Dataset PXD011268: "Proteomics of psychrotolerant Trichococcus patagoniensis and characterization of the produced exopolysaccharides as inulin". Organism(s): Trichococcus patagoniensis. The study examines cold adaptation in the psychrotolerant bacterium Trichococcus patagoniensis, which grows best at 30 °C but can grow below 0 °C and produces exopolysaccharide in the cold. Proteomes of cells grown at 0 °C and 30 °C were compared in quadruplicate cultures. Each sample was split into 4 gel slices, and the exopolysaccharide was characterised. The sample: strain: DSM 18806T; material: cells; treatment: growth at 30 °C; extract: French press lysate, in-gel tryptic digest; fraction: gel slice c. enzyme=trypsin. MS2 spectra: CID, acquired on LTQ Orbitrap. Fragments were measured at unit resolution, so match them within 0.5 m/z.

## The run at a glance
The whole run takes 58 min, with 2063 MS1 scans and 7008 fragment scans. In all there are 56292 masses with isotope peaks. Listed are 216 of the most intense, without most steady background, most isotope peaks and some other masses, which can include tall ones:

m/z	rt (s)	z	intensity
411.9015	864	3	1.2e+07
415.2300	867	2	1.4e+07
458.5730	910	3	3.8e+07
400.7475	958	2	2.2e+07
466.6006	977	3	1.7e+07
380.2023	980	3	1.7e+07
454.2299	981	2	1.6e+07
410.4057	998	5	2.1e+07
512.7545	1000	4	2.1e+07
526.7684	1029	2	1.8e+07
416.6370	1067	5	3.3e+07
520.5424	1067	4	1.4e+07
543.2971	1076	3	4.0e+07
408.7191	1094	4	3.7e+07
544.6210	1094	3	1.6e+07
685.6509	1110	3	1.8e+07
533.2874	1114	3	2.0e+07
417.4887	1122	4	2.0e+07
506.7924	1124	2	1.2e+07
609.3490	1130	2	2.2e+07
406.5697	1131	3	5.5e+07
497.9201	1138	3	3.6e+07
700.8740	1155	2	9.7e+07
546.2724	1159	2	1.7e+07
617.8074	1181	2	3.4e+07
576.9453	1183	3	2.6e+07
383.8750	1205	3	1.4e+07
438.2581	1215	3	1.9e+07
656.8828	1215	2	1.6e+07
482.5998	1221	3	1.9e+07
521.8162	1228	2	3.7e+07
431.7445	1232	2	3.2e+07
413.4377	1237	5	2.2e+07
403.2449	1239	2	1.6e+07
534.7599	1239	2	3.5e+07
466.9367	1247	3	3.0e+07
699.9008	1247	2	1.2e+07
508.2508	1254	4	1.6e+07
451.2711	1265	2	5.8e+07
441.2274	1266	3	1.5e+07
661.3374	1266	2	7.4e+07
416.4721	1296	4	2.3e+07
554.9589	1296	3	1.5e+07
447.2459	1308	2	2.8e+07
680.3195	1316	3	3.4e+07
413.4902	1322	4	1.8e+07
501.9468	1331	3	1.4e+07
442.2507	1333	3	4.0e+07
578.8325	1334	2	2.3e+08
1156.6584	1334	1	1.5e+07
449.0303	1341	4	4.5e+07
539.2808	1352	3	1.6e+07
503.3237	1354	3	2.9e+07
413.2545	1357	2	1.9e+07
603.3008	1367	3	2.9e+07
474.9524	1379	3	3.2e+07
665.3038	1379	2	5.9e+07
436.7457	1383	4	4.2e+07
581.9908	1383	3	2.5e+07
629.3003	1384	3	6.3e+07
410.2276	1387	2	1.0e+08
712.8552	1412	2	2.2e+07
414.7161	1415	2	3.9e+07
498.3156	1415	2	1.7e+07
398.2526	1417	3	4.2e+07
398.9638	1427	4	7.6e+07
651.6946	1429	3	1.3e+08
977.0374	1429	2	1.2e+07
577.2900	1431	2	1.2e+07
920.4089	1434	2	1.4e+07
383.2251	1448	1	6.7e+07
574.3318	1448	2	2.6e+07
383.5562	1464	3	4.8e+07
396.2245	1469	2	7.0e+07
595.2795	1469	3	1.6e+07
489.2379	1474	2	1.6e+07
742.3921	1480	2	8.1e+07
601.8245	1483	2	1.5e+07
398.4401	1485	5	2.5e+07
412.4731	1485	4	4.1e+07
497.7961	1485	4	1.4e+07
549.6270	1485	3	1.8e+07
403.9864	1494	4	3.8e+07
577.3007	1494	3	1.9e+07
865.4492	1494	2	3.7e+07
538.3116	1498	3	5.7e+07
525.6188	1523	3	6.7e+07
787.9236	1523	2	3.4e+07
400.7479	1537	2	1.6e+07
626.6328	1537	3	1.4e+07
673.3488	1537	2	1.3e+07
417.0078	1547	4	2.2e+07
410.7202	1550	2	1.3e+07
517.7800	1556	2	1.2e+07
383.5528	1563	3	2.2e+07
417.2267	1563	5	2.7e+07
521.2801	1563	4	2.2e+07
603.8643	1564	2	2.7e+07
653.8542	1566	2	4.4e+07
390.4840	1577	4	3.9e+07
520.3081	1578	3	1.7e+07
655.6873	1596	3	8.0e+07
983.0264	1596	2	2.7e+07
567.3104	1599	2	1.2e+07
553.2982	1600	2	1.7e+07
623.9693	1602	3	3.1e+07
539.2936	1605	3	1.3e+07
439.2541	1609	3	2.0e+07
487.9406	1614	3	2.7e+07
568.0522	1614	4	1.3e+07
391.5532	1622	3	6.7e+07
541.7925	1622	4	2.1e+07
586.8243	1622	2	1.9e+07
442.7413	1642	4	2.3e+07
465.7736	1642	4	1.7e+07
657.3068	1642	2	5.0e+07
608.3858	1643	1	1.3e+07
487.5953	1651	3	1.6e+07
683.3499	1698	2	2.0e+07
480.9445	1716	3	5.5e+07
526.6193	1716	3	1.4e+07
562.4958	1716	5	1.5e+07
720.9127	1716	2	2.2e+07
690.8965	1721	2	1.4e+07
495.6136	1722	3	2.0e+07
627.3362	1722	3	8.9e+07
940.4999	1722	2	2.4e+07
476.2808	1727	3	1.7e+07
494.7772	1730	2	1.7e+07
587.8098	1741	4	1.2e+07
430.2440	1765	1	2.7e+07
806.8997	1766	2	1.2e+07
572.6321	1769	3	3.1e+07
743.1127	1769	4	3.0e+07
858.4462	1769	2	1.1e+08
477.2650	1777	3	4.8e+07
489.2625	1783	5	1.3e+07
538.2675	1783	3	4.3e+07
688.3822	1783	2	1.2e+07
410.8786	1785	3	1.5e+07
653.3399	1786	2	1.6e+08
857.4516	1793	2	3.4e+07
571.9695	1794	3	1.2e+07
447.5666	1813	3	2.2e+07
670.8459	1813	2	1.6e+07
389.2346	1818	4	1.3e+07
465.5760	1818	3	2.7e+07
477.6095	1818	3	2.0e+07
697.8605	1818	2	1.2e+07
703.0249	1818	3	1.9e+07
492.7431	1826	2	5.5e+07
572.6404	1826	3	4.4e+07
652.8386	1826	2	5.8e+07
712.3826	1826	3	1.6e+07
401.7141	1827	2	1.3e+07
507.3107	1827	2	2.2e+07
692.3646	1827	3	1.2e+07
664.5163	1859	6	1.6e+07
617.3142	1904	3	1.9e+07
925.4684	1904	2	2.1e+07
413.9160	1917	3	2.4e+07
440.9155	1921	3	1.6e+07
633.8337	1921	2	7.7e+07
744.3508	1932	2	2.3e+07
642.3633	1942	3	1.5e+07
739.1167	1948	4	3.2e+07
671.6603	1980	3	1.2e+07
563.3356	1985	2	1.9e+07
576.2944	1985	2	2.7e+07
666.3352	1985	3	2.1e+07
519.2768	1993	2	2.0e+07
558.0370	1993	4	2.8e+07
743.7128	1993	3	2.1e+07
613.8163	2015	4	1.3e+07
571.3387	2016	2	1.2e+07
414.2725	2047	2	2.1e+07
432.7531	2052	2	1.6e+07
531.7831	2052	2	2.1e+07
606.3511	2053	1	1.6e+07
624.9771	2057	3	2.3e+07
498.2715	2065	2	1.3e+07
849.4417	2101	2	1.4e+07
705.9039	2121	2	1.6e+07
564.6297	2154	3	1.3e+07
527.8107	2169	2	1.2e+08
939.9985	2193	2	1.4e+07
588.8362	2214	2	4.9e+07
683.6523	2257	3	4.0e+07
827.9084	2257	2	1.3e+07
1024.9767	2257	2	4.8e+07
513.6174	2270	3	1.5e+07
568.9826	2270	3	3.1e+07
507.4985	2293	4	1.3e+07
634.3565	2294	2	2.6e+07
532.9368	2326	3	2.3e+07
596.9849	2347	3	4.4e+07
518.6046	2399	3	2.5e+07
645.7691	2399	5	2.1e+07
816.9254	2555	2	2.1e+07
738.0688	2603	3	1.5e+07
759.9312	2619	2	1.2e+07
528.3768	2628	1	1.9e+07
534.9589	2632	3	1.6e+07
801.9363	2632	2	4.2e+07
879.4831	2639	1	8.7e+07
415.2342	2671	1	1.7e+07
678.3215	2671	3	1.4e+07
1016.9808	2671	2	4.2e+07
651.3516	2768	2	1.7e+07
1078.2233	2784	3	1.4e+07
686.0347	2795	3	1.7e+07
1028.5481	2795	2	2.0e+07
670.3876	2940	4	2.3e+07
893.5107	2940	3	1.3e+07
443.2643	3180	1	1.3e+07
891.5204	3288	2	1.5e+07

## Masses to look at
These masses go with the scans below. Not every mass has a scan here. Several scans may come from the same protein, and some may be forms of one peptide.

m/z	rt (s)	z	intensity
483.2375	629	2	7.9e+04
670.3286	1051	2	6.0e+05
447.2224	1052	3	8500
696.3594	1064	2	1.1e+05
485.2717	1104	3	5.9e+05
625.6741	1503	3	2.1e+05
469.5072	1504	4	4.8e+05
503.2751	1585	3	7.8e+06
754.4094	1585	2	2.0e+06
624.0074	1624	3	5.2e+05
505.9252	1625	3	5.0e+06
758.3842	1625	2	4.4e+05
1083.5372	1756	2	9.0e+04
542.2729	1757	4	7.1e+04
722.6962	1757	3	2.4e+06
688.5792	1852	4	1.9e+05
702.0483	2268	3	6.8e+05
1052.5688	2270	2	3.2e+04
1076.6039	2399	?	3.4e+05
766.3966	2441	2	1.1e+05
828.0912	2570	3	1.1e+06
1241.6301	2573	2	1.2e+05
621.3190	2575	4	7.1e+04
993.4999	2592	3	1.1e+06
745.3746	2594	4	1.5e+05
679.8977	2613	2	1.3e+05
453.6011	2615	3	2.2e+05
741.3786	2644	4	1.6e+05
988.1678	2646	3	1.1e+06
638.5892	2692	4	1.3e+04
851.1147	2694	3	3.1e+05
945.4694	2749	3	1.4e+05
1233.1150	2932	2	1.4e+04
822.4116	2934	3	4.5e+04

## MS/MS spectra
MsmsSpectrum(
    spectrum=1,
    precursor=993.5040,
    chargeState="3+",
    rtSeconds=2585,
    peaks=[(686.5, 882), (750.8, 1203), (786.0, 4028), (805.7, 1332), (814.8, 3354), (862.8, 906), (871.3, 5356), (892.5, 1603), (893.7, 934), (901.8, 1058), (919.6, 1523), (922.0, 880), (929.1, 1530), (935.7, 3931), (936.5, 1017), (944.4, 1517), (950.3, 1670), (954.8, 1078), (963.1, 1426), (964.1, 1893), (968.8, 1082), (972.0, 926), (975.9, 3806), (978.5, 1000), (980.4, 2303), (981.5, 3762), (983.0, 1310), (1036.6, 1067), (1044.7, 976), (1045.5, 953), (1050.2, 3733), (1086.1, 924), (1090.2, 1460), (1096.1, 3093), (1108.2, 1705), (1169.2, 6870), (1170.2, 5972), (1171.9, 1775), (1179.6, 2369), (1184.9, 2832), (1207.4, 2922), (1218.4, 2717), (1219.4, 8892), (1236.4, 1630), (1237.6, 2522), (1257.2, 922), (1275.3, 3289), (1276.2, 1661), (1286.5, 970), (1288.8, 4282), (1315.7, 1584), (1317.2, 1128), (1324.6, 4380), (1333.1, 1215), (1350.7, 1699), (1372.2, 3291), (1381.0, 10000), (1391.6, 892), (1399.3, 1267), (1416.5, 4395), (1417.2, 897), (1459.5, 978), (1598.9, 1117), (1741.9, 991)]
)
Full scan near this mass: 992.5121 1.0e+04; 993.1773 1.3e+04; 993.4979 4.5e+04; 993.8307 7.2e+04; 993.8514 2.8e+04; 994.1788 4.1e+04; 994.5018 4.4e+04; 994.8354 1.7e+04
Top hit: M[Oxidation]AEQPIREDSLLTGALEQTNEAYALAK (prob. 99%)
From: GDP-L-fucose synthase (fcl, A0A2T5IQ35)
Assignments: {"1381.0": "y_25++ or b_25++", "871.3": "b_16++", "1416.5": "y_26++ or b_26++", "1324.6": "b_24++", "935.7": "b_17++", "1050.2": "b_19++", "814.8": "b_15++", "1207.4": "b_22++", "1237.6": "y_11", "980.4": "y_9", "1171.9": "b_21++", "1350.7": "y_12", "750.8": "b_13++", "1741.9": "b_16", "1286.5": "b_11", "686.5": "b_6"}

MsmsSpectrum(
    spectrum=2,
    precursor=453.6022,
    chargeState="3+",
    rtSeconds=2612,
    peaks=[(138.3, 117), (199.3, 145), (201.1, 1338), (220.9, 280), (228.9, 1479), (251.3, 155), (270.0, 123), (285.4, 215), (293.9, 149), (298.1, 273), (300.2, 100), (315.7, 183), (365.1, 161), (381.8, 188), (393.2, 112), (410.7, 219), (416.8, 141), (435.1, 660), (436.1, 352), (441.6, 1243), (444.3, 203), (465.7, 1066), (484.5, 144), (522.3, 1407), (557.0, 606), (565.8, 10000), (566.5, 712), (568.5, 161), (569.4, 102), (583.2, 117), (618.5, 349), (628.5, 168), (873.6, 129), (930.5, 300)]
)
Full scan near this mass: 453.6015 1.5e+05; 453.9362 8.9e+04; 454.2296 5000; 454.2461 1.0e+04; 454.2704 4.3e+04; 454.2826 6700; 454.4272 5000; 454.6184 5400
Top hit: DLSIGDLASLVKK (prob. 90%)
From: GDP-L-fucose synthase (fcl, A0A2T5IQ35)
Assignments: {"565.8": "y_11++", "228.9": "b_2", "522.3": "y_10++", "201.1": "a_2", "465.7": "y_9++", "930.5": "y_9", "298.1": "b_3-H2O"}

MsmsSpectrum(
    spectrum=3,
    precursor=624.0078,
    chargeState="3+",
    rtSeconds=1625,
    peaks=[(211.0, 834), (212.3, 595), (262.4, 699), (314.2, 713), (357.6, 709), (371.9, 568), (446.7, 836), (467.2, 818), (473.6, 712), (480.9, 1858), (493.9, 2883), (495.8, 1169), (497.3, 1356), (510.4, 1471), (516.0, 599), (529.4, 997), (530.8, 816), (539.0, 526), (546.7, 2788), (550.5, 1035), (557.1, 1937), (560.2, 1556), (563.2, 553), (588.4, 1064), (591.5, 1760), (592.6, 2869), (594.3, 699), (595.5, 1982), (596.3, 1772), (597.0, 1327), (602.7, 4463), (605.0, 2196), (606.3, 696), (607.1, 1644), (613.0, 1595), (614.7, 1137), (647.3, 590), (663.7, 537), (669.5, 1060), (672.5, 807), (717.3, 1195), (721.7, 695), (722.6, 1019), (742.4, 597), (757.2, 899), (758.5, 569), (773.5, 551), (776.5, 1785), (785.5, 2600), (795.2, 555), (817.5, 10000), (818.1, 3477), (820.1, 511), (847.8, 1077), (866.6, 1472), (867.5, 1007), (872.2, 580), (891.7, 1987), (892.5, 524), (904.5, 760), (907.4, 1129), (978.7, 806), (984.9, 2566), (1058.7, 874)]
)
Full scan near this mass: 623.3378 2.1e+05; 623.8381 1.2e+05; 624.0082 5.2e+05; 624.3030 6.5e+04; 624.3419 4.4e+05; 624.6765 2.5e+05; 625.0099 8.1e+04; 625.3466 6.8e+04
Top hit: HVTVILDEAAAQM[Oxidation]LSKK (prob. 50%); anything else (prob. 50%)
From: Glucosamine-6-phosphate deaminase (C8U37_12142, A0A2T5ICR2), if the peptide is right
Assignments: {"817.5": "y_15++", "546.7": "y_10++", "595.5": "y_11-H2O++", "480.9": "b_9-H2O++", "717.3": "y_13++", "907.4": "b_8", "550.5": "b_5", "446.7": "y_8++", "978.7": "b_9", "892.5": "y_8"}

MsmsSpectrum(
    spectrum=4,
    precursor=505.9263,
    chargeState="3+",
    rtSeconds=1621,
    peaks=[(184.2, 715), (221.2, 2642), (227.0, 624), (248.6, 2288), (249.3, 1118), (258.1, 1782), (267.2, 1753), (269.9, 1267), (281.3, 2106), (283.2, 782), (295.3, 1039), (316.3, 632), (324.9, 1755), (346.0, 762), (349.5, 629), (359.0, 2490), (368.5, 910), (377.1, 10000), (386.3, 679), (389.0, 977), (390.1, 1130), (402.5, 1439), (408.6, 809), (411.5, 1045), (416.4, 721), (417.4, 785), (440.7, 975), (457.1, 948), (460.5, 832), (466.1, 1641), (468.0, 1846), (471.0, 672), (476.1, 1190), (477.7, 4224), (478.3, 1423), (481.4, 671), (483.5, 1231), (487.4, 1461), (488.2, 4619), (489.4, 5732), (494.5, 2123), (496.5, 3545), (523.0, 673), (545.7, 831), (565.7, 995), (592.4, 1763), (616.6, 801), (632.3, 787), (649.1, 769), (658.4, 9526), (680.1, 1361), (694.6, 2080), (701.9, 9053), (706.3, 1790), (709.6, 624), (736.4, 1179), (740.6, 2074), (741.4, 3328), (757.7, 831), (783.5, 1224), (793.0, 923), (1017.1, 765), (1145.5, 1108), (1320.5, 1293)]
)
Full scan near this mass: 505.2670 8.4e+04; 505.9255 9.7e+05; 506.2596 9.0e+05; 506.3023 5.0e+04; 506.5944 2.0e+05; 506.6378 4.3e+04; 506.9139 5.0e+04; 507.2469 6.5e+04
Top hit: ISGLKYC[Carbamidomethyl]EYLNR (prob. 99%)
From: GDP-L-fucose synthase (fcl, A0A2T5IQ35)
Assignments: {"658.4": "y_10++", "701.9": "y_11++", "694.6": "y_5", "258.1": "b_3", "402.5": "y_3", "565.7": "y_4", "283.2": "y_4++", "481.4": "b_5-H2O"}

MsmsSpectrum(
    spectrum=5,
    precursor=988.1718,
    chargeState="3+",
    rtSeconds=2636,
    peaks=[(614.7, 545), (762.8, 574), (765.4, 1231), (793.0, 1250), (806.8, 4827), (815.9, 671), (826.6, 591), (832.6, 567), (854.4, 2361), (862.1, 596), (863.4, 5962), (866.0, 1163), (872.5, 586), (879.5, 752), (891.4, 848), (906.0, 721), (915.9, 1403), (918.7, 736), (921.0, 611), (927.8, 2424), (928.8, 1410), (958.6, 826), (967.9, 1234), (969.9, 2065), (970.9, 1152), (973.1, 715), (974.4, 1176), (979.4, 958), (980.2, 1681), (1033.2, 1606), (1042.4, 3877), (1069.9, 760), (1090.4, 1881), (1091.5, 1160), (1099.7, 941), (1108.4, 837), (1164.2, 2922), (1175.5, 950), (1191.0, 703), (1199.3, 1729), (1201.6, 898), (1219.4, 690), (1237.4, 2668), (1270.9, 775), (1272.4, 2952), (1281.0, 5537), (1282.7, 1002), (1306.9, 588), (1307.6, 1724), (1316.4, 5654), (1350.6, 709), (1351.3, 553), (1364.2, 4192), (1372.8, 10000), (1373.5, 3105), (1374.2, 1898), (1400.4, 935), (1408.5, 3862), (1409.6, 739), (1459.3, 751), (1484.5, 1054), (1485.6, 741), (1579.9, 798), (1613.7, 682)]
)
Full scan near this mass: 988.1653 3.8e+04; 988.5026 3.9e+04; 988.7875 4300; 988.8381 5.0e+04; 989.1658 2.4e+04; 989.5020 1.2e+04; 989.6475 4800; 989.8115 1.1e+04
Relative to scan 1, the neutral mass is about 16.00 Da lighter. Recurring here: that scan's y_11 and y_12. Shifted by that mass, divided by the ion's charge: that scan's b_15++ to 806.8, b_16++ to 863.4, b_19++ to 1042.4, b_21++ to 1164.2.
Top hit: MAEQPIREDSLLTGALEQTNEAYALAK (prob. 99%)
From: GDP-L-fucose synthase (fcl, A0A2T5IQ35)
Assignments: {"863.4": "b_16++", "1316.4": "y_24++", "1281.0": "b_23++", "806.8": "b_15++", "1364.2": "b_25-H2O++", "1042.4": "b_19++", "1408.5": "b_26++", "1373.5": "b_25++", "1272.4": "b_23-H2O++", "1164.2": "b_21++", "1237.4": "y_11", "854.4": "b_16-H2O++", "765.4": "y_7", "1099.7": "b_20++", "1108.4": "y_10", "1579.9": "y_15", "879.5": "y_8", "1350.6": "y_12", "921.0": "y_25+++", "826.6": "b_7"}

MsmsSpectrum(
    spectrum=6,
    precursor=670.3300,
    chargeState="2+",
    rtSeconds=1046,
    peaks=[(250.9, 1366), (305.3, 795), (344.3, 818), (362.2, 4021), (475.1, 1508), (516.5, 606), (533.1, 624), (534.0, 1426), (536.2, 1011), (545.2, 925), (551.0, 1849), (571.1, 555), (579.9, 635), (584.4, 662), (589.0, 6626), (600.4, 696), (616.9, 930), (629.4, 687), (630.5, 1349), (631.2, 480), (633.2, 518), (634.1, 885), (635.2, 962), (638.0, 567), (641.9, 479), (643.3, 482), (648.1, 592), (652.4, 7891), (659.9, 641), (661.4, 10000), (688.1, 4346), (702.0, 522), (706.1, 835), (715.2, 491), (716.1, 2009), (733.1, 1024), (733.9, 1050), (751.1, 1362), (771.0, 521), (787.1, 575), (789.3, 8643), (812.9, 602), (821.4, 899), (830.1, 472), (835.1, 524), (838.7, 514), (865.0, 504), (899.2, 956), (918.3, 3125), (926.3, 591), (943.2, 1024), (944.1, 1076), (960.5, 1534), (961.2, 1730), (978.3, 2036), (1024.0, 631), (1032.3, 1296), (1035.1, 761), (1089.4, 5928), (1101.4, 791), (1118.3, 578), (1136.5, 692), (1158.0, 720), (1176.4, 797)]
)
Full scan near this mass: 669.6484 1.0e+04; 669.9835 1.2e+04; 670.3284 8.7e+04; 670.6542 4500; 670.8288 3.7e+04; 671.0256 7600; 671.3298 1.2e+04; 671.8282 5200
Top hit: YSGNETVNIGTGK (prob. 99%)
From: GDP-L-fucose synthase (fcl, A0A2T5IQ35)
Assignments: {"661.4": "parent-H2O++", "789.3": "y_8", "589.0": "y_6", "1089.4": "y_11", "688.1": "y_7", "362.2": "y_4", "918.3": "y_9", "978.3": "b_9", "551.0": "b_5", "961.2": "b_9-NH3", "475.1": "y_5", "534.0": "b_5-NH3", "250.9": "b_2", "751.1": "b_7", "1032.3": "y_10", "733.1": "b_7-H2O", "536.2": "y_11-H2O++", "635.2": "b_6-NH3", "545.2": "y_11++", "634.1": "b_6-H2O", "1136.5": "b_11", "533.1": "b_5-H2O", "1118.3": "b_11-H2O", "571.1": "y_6-H2O", "865.0": "b_8"}

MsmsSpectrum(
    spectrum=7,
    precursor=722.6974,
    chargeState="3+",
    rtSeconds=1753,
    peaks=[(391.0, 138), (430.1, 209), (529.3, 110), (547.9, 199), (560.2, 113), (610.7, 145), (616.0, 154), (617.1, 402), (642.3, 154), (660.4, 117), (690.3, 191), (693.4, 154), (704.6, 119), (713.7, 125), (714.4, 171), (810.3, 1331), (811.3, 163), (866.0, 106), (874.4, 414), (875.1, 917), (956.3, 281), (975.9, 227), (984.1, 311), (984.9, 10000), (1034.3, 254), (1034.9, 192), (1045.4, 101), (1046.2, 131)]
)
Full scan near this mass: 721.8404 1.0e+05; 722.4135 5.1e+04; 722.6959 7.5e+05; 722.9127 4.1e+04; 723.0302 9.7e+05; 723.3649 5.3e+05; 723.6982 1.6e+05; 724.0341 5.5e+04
Top hit: VVGYEGEIVYDATKPDGTPR (prob. 99%)
From: GDP-L-fucose synthase (fcl, A0A2T5IQ35)
Assignments: {"984.9": "y_18++", "810.3": "y_15++", "874.4": "y_16++", "956.3": "y_17++", "1034.3": "y_19++", "430.1": "y_4"}

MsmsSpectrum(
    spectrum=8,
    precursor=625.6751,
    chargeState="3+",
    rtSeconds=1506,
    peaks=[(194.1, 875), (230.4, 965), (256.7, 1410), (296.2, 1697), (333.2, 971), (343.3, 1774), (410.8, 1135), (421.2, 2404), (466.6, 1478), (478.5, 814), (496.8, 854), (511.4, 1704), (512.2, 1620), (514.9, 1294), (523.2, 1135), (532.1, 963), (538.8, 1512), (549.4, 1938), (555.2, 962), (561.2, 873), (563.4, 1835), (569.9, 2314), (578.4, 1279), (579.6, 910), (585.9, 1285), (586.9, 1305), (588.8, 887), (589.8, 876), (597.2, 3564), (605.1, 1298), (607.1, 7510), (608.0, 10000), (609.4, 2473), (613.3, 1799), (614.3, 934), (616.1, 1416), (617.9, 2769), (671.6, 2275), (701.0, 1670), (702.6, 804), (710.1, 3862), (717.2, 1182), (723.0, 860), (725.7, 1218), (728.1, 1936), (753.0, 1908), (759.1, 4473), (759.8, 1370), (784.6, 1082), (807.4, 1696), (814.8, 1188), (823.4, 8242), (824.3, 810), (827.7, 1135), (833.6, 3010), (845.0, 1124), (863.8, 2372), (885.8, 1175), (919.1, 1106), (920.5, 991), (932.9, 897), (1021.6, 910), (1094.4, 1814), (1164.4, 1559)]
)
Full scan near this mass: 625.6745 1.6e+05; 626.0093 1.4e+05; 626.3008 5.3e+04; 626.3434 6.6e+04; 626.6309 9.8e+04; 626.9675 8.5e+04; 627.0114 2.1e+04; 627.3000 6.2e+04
Top hit: TQKVALWQSTIDSNKR (prob. 90%)
From: Glucosamine-6-phosphate deaminase (C8U37_12142, A0A2T5ICR2)
Assignments: {"823.4": "y_14++", "759.1": "y_13++", "710.1": "y_12++", "833.6": "y_7", "617.9": "y_10++", "563.4": "b_10-H2O++", "511.4": "b_5-NH3", "827.7": "b_7", "920.5": "y_8", "478.5": "b_8++"}

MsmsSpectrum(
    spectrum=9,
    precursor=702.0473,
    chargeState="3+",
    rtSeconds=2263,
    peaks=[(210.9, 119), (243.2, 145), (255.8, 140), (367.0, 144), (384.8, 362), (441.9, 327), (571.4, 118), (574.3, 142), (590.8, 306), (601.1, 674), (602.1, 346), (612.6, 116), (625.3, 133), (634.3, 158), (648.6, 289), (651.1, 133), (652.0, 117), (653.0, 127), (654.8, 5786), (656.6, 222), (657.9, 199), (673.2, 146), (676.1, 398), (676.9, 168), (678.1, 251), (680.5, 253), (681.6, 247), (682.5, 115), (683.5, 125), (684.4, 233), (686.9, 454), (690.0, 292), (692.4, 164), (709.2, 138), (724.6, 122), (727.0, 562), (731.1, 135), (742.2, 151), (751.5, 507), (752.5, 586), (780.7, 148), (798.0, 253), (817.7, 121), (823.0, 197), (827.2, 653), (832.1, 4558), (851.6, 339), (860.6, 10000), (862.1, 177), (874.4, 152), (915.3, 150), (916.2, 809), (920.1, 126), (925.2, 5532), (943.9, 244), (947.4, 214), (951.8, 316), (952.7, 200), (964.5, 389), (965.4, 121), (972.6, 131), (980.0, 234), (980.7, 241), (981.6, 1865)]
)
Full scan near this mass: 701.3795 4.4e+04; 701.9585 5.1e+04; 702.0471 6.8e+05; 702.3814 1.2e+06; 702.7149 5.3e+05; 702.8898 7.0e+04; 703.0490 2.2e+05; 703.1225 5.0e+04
Top hit: AALEGPITEELPASVLQTHK (prob. 90%)
From: Glucosamine-6-phosphate deaminase (C8U37_12142, A0A2T5ICR2)
Assignments: {"860.6": "y_16++ or b_17++", "654.8": "y_18+++", "925.2": "y_17++", "832.1": "y_15++", "981.6": "y_18++", "916.2": "y_17-NH3++ or y_17-H2O++", "676.1": "y_12++", "690.0": "b_14++"}

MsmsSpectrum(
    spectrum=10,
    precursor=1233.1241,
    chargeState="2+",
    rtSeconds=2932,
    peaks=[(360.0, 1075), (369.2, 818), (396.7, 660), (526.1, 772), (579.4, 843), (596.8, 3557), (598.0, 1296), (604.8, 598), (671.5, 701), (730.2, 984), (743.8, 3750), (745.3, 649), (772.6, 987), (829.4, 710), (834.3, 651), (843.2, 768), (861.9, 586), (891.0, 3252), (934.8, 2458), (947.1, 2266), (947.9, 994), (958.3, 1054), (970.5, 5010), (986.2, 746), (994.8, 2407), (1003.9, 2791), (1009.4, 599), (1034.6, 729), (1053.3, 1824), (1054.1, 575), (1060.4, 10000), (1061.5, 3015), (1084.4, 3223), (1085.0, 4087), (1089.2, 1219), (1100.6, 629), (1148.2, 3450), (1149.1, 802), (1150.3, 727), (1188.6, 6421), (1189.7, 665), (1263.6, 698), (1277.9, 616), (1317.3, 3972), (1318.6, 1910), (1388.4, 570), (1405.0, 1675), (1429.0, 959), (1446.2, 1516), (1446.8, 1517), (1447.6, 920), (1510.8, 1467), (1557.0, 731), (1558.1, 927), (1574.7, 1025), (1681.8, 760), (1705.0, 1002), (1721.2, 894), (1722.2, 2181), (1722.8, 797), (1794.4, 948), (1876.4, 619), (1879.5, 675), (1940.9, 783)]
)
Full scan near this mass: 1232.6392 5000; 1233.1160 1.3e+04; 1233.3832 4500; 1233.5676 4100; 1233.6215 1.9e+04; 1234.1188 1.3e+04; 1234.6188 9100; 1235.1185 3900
Top hit: [Gln->pyro-Glu]-QADVEAFFQEEKPEYVIVAAAK (prob. 99%)
From: GDP-L-fucose synthase (fcl, A0A2T5IQ35)
Assignments: {"1060.4": "y_10", "1188.6": "y_11", "970.5": "y_17++", "1085.0": "y_19++", "1317.3": "y_12", "596.8": "b_6", "1148.2": "b_10", "891.0": "b_8", "1061.5": "y_10 isotope", "1003.9": "b_17++", "934.8": "y_16++", "947.1": "b_16++", "1053.3": "b_18++", "1446.8": "y_13", "360.0": "y_4", "1574.7": "y_14", "1794.4": "b_15", "1447.6": "y_13 isotope", "1149.1": "b_10 isotope", "526.1": "b_5", "1189.7": "y_11 isotope", "834.3": "y_8", "1876.4": "b_16-NH3", "1388.4": "b_12-NH3"}

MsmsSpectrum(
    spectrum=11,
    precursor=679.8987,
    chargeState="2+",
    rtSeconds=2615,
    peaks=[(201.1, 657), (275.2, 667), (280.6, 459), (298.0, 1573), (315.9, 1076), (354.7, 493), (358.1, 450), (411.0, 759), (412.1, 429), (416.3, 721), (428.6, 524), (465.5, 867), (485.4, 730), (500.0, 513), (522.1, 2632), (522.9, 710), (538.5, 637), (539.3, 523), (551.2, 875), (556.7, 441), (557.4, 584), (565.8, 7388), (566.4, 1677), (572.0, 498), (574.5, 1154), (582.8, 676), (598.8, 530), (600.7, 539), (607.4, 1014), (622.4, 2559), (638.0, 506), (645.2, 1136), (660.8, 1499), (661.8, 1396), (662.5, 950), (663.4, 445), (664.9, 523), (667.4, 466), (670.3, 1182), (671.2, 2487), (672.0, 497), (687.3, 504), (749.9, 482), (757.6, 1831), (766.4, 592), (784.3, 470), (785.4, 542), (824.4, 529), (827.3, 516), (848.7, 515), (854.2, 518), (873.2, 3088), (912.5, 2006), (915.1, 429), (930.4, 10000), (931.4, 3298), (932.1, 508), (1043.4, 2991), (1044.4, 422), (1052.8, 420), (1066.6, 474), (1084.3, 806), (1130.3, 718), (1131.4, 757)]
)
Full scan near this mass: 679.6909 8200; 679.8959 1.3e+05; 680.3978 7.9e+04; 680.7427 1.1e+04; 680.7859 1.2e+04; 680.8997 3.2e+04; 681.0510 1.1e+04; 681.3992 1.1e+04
The same neutral mass as scan 2, at another charge and at about the same time. Recurring here: scan 2's y_9, y_9++, y_10++ and y_11++.
Top hit: DLSIGDLASLVKK (prob. 99%)
From: GDP-L-fucose synthase (fcl, A0A2T5IQ35)
Assignments: {"930.4": "y_9", "565.8": "y_11++", "931.4": "y_9 isotope", "873.2": "y_8", "1043.4": "y_10", "522.1": "y_10++", "622.4": "y_12++", "298.0": "b_3-H2O", "574.5": "y_5", "645.2": "y_6", "315.9": "b_3", "465.5": "y_9++", "1084.3": "b_11", "411.0": "b_4-H2O", "1130.3": "y_11", "785.4": "b_8", "854.2": "b_9-H2O", "1044.4": "y_10 isotope"}

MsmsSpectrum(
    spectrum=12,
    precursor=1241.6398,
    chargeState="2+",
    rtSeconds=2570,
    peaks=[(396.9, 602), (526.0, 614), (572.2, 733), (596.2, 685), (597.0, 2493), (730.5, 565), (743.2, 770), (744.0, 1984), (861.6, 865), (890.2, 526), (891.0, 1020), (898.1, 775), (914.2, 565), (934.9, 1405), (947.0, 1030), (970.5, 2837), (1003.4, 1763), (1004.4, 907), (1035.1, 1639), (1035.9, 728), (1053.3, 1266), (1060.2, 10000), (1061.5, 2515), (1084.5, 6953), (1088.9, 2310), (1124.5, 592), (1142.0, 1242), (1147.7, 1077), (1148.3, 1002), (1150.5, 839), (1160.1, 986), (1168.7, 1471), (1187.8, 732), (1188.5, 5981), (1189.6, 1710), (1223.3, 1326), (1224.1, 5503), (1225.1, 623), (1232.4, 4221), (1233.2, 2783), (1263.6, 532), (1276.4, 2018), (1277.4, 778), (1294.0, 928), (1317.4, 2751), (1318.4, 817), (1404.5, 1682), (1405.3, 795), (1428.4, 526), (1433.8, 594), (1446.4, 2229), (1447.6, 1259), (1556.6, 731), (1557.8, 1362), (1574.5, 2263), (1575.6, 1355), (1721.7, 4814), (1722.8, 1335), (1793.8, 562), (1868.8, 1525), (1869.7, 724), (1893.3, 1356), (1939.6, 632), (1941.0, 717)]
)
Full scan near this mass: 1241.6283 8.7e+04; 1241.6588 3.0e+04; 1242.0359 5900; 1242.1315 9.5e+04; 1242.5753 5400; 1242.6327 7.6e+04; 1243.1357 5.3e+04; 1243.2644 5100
Against scan 10, this peptide measures about 17.03 Da heavier. Shared peaks include that scan's y_10, y_11, y_12, y_13, y_14, y_16++, y_17++ and y_19++.
Top hit: QADVEAFFQEEKPEYVIVAAAK (prob. 99%)
From: GDP-L-fucose synthase (fcl, A0A2T5IQ35)
Assignments: {"1060.2": "y_10", "1084.5": "y_19++", "1188.5": "y_11", "1721.7": "y_15", "1232.4": "parent-H2O++", "970.5": "y_17++", "1317.4": "y_12", "597.0": "b_6-NH3", "1574.5": "y_14", "1446.4": "y_13", "1276.4": "b_11-H2O", "744.0": "b_7-NH3", "1189.6": "y_11 isotope", "1404.5": "b_12-H2O", "1035.1": "y_18++", "1868.8": "y_16", "934.9": "y_16++", "1575.6": "y_14 isotope", "1722.8": "y_15 isotope", "1142.0": "y_20++", "891.0": "b_8-NH3", "1148.3": "b_10-NH3", "861.6": "y_15++", "1318.4": "y_12 isotope", "743.2": "b_7-H2O", "572.2": "y_6", "1556.6": "y_14-H2O", "1869.7": "y_16 isotope", "1939.6": "y_17", "526.0": "b_5-NH3", "396.9": "b_4-NH3", "1428.4": "y_13-H2O", "890.2": "b_8-H2O"}

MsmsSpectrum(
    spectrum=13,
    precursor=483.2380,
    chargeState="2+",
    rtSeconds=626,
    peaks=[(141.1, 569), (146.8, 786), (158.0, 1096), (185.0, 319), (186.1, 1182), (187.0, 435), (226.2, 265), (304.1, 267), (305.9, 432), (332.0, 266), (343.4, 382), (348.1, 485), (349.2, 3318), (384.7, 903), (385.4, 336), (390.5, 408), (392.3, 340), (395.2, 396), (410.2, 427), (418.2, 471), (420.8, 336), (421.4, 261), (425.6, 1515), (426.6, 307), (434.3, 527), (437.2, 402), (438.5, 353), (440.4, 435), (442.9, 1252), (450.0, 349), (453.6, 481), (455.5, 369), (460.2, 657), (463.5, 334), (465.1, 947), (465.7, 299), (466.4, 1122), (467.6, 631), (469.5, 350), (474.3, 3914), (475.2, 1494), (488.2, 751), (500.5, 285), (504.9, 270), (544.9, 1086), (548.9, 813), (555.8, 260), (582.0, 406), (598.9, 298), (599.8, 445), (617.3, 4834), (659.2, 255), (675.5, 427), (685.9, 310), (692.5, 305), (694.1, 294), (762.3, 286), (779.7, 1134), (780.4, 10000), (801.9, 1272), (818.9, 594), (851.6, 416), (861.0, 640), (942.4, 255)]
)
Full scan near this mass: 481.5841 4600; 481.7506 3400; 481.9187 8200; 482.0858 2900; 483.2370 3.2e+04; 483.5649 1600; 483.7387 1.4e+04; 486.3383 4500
Top hit: NAYENQVK (prob. 98%)
From: GDP-L-fucose synthase (fcl, A0A2T5IQ35)
Assignments: {"780.4": "y_6", "617.3": "y_5", "474.3": "parent-H2O++", "349.2": "b_3", "186.1": "b_2", "158.0": "a_2", "488.2": "y_4", "460.2": "b_4-H2O", "762.3": "y_6-H2O", "332.0": "b_3-NH3"}

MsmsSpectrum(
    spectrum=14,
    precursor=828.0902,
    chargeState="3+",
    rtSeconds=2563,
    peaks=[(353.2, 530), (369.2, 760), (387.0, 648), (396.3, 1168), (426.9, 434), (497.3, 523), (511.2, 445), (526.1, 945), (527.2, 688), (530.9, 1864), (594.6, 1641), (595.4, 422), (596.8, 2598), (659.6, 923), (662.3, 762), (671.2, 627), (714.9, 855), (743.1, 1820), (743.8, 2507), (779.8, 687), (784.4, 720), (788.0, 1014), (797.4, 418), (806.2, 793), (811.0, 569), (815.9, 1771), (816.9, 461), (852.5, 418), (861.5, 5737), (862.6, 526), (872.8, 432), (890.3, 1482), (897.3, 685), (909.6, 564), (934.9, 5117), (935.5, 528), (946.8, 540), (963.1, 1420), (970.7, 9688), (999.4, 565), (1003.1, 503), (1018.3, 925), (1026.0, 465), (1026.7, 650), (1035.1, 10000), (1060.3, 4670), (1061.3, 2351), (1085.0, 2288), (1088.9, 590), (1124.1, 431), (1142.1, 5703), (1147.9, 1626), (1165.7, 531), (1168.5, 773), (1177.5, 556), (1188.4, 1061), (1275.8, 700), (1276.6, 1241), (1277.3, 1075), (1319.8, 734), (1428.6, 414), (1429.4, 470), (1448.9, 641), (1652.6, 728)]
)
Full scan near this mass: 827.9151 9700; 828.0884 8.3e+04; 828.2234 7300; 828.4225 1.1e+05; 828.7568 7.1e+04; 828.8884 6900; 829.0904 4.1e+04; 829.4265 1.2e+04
Same neutral mass as scan 12, in a different charge state and at about the same time. Recurring here: scan 12's y_10, y_11, y_15++, y_16++, y_17++, y_18++, y_19++ and y_20++.
Top hit: QADVEAFFQEEKPEYVIVAAAK (prob. 99%)
From: GDP-L-fucose synthase (fcl, A0A2T5IQ35)
Assignments: {"1035.1": "y_18++", "970.7": "y_17++", "861.5": "y_15++", "1142.1": "y_20++", "934.9": "y_16++", "1060.3": "y_10", "1061.3": "y_10 isotope", "1085.0": "y_19++", "530.9": "y_10++", "743.1": "b_7-H2O", "815.9": "b_14-H2O++", "594.6": "y_11++", "890.3": "b_8-H2O", "963.1": "y_9", "1277.3": "b_11-NH3", "1188.4": "y_11", "788.0": "y_14++", "526.1": "b_5-NH3", "1018.3": "b_9-H2O", "659.6": "y_12++", "714.9": "y_13-H2O++", "897.3": "b_15-H2O++", "671.2": "y_7", "1177.5": "y_21++", "946.8": "b_16-H2O++", "1026.0": "y_18-H2O++", "1428.6": "y_13-H2O"}

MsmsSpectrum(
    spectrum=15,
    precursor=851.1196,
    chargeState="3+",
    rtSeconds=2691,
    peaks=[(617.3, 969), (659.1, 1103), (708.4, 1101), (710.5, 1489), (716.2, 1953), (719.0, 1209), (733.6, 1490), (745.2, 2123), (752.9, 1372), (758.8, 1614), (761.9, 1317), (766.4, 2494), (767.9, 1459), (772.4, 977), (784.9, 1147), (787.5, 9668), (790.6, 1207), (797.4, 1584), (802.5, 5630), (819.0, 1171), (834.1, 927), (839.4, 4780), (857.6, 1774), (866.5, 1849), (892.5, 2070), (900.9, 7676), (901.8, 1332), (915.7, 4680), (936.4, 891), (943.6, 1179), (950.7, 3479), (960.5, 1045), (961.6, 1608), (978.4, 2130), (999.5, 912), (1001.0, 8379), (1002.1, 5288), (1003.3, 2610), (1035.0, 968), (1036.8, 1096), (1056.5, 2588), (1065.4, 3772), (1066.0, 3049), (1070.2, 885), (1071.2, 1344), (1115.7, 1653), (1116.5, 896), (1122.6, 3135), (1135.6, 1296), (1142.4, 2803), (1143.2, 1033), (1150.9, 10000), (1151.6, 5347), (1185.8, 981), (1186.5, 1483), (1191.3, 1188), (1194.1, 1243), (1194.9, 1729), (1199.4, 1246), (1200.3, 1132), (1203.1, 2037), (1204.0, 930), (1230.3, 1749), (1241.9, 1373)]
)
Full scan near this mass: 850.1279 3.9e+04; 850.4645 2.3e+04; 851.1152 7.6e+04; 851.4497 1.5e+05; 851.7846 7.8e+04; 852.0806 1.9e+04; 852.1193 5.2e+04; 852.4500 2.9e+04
Top hit: YSGNETVNIGTGKDLSIGDLASLVK (prob. 99%)
From: GDP-L-fucose synthase (fcl, A0A2T5IQ35)
Assignments: {"1150.9": "y_23++", "787.5": "y_16++", "1001.0": "y_20++", "900.9": "y_18++", "802.5": "y_8", "915.7": "y_9", "1065.4": "y_21++", "950.7": "y_19++", "1122.6": "y_22++", "978.4": "b_9", "745.2": "y_7", "1203.1": "b_24++", "1115.7": "y_11", "758.8": "y_15++", "961.6": "b_19++", "719.0": "b_14++", "819.0": "b_16++", "708.4": "y_14++", "1116.5": "y_11 isotope"}

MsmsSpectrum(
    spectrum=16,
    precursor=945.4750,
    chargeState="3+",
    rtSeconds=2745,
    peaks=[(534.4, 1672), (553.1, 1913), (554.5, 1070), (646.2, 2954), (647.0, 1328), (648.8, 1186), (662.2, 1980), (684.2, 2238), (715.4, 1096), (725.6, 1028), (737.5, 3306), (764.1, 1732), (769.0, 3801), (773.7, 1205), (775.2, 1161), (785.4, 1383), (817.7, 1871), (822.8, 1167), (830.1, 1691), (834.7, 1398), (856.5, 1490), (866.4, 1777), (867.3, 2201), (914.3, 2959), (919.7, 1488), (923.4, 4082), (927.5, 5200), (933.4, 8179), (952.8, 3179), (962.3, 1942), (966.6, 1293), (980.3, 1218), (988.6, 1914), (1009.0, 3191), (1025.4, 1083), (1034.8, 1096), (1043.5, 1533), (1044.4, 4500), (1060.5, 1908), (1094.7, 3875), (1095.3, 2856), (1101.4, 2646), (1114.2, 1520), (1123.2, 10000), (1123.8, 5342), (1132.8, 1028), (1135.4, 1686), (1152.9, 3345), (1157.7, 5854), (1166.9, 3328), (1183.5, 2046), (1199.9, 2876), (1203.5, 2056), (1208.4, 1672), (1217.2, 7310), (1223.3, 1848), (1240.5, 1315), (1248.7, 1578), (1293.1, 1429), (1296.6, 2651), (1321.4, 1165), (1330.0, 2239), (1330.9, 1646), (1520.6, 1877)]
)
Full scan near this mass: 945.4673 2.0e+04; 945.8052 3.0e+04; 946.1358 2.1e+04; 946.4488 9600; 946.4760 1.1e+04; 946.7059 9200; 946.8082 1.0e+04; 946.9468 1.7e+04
Top hit: C[Carbamidomethyl]AFEKIQEEIGSGANVLGLATGSTPER (prob. 99%)
From: Glucosamine-6-phosphate deaminase (C8U37_12142, A0A2T5ICR2)
Assignments: {"1123.8": "b_22++", "1044.4": "b_20++", "1166.9": "b_23++", "1009.0": "b_19++", "952.8": "b_18++", "646.2": "y_6", "1095.3": "b_21++", "867.3": "b_16++", "988.6": "y_10", "1520.6": "b_14", "1135.4": "b_9", "1248.7": "b_10", "1043.5": "y_21++", "647.0": "y_6 isotope", "725.6": "b_13++"}

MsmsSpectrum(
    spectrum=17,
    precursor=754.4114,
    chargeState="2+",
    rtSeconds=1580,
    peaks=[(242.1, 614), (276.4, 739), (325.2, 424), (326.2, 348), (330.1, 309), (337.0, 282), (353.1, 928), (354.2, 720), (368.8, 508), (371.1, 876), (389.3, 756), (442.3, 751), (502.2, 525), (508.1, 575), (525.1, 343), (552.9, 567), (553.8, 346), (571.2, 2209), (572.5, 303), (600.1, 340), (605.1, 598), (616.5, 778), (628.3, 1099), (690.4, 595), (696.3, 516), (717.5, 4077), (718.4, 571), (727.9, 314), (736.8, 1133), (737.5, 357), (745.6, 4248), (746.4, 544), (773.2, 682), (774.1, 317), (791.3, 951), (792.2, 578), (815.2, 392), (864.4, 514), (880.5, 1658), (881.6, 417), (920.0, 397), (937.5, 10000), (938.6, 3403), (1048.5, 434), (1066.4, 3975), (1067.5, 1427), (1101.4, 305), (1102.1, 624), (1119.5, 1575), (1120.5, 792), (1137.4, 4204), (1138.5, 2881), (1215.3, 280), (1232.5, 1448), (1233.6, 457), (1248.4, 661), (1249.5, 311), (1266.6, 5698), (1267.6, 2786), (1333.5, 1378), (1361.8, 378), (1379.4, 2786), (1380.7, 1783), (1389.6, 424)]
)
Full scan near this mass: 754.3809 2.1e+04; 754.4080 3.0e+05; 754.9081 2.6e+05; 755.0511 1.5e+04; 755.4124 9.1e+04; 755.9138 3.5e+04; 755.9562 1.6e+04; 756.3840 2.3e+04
Top hit: KLEAEGYTNIITR (prob. 99%)
From: GDP-L-fucose synthase (fcl, A0A2T5IQ35)
Assignments: {"937.5": "y_8", "1266.6": "y_11", "745.6": "parent-H2O++", "1137.4": "y_10", "717.5": "y_6", "1066.4": "y_9", "938.6": "y_8 isotope", "1138.5": "y_10 isotope", "1267.6": "y_11 isotope", "1379.4": "y_12", "571.2": "b_5", "880.5": "y_7", "1119.5": "b_10", "1232.5": "b_11", "1067.5": "y_9 isotope", "1333.5": "b_12", "628.3": "b_6", "791.3": "b_7", "353.1": "b_3-H2O", "371.1": "b_3", "389.3": "y_3", "442.3": "b_4", "773.2": "b_7-H2O", "1248.4": "y_11-H2O", "242.1": "b_2", "690.4": "y_12++", "792.2": "b_7 isotope", "718.4": "y_6 isotope", "502.2": "y_4", "864.4": "a_8", "1233.6": "b_11 isotope", "1048.5": "y_9-H2O", "881.6": "y_7 isotope", "1361.8": "y_12-H2O", "774.1": "b_7-H2O isotope", "1101.4": "b_10-H2O"}

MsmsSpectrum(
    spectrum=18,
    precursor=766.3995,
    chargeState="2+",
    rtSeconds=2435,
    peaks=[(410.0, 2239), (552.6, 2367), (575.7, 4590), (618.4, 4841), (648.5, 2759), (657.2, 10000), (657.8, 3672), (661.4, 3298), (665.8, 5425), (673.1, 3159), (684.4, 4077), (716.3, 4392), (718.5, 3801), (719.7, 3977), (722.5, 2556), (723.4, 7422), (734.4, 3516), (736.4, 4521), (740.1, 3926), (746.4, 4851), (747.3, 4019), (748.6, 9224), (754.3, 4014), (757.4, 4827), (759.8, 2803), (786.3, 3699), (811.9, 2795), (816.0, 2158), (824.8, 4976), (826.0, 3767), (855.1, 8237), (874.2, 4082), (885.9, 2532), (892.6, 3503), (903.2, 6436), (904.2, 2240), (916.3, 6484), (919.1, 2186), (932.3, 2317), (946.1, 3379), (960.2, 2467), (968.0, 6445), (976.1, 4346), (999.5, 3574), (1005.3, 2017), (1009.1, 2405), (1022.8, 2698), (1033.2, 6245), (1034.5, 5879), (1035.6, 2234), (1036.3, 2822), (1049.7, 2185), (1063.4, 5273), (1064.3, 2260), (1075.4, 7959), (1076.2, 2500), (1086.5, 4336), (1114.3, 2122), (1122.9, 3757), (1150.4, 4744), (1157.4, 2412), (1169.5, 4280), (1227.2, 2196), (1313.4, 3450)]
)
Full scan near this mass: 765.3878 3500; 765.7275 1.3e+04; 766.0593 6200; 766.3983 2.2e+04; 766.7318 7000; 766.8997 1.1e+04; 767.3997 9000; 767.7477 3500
Top hit: FAYSM[Oxidation]GIQSILSAK (prob. 99%)
From: Glucosamine-6-phosphate deaminase (C8U37_12142, A0A2T5ICR2)
Assignments: {"657.2": "y_12++", "916.3": "y_9", "1063.4": "y_10", "746.4": "y_7", "618.4": "y_6", "757.4": "parent-H2O++", "1150.4": "y_11", "575.7": "y_11++", "786.3": "b_7", "1313.4": "y_12", "673.1": "b_6", "1064.3": "y_10 isotope", "1114.3": "b_10"}

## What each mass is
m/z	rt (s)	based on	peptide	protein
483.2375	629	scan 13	NAYENQVK	fcl
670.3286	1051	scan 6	YSGNETVNIGTGK	fcl
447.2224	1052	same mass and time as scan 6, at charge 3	YSGNETVNIGTGK	fcl
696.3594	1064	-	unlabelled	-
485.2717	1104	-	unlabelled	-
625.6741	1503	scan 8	TQKVALWQSTIDSNKR	Glucosamine-6-phosphate deaminase (A0A2T5ICR2)
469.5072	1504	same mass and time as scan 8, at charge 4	TQKVALWQSTIDSNKR	Glucosamine-6-phosphate deaminase (A0A2T5ICR2)
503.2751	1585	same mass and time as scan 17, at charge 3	KLEAEGYTNIITR	fcl
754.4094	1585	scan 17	KLEAEGYTNIITR	fcl
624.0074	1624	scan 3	HVTVILDEAAAQM[Oxidation]LSKK (uncertain)	Glucosamine-6-phosphate deaminase (A0A2T5ICR2), if the peptide is right
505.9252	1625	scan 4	ISGLKYC[Carbamidomethyl]EYLNR	fcl
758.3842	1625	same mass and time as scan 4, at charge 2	ISGLKYC[Carbamidomethyl]EYLNR	fcl
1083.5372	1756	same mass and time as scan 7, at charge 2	VVGYEGEIVYDATKPDGTPR	fcl
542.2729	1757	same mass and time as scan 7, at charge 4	VVGYEGEIVYDATKPDGTPR	fcl
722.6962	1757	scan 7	VVGYEGEIVYDATKPDGTPR	fcl
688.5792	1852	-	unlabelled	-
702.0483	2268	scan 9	AALEGPITEELPASVLQTHK	Glucosamine-6-phosphate deaminase (A0A2T5ICR2)
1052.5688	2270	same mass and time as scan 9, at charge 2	AALEGPITEELPASVLQTHK	Glucosamine-6-phosphate deaminase (A0A2T5ICR2)
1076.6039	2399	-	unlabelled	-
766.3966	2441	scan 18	FAYSM[Oxidation]GIQSILSAK	Glucosamine-6-phosphate deaminase (A0A2T5ICR2)
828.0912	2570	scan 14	QADVEAFFQEEKPEYVIVAAAK	fcl
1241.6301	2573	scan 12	QADVEAFFQEEKPEYVIVAAAK	fcl
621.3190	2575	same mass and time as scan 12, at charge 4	QADVEAFFQEEKPEYVIVAAAK	fcl
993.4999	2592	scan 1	M[Oxidation]AEQPIREDSLLTGALEQTNEAYALAK	fcl
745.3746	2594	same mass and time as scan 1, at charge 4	M[Oxidation]AEQPIREDSLLTGALEQTNEAYALAK	fcl
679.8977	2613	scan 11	DLSIGDLASLVKK	fcl
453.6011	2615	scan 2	DLSIGDLASLVKK	fcl
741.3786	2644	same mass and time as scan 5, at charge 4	MAEQPIREDSLLTGALEQTNEAYALAK	fcl
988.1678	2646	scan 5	MAEQPIREDSLLTGALEQTNEAYALAK	fcl
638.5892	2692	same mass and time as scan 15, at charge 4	YSGNETVNIGTGKDLSIGDLASLVK	fcl
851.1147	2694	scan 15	YSGNETVNIGTGKDLSIGDLASLVK	fcl
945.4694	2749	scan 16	C[Carbamidomethyl]AFEKIQEEIGSGANVLGLATGSTPER	Glucosamine-6-phosphate deaminase (A0A2T5ICR2)
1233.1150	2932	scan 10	[Gln->pyro-Glu]-QADVEAFFQEEKPEYVIVAAAK	fcl
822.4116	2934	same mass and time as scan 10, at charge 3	[Gln->pyro-Glu]-QADVEAFFQEEKPEYVIVAAAK	fcl

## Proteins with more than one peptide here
- Scans 1, 2, 4, 5, 6, 7, 10, 11, 12, 13, 14, 15 and 17: 9 peptides of GDP-L-fucose synthase (fcl, A0A2T5IQ35). These scans cover residues 23-35, 45-66, 94-101, 115-153 and 229-274 of its 313 residues.
- Scans 8, 9, 16 and 18: 4 peptides of Glucosamine-6-phosphate deaminase (C8U37_12142, A0A2T5ICR2). These scans cover residues 15-41, 143-158, 169-182 and 199-218 of its 235 residues. Scan 3 may belong here too.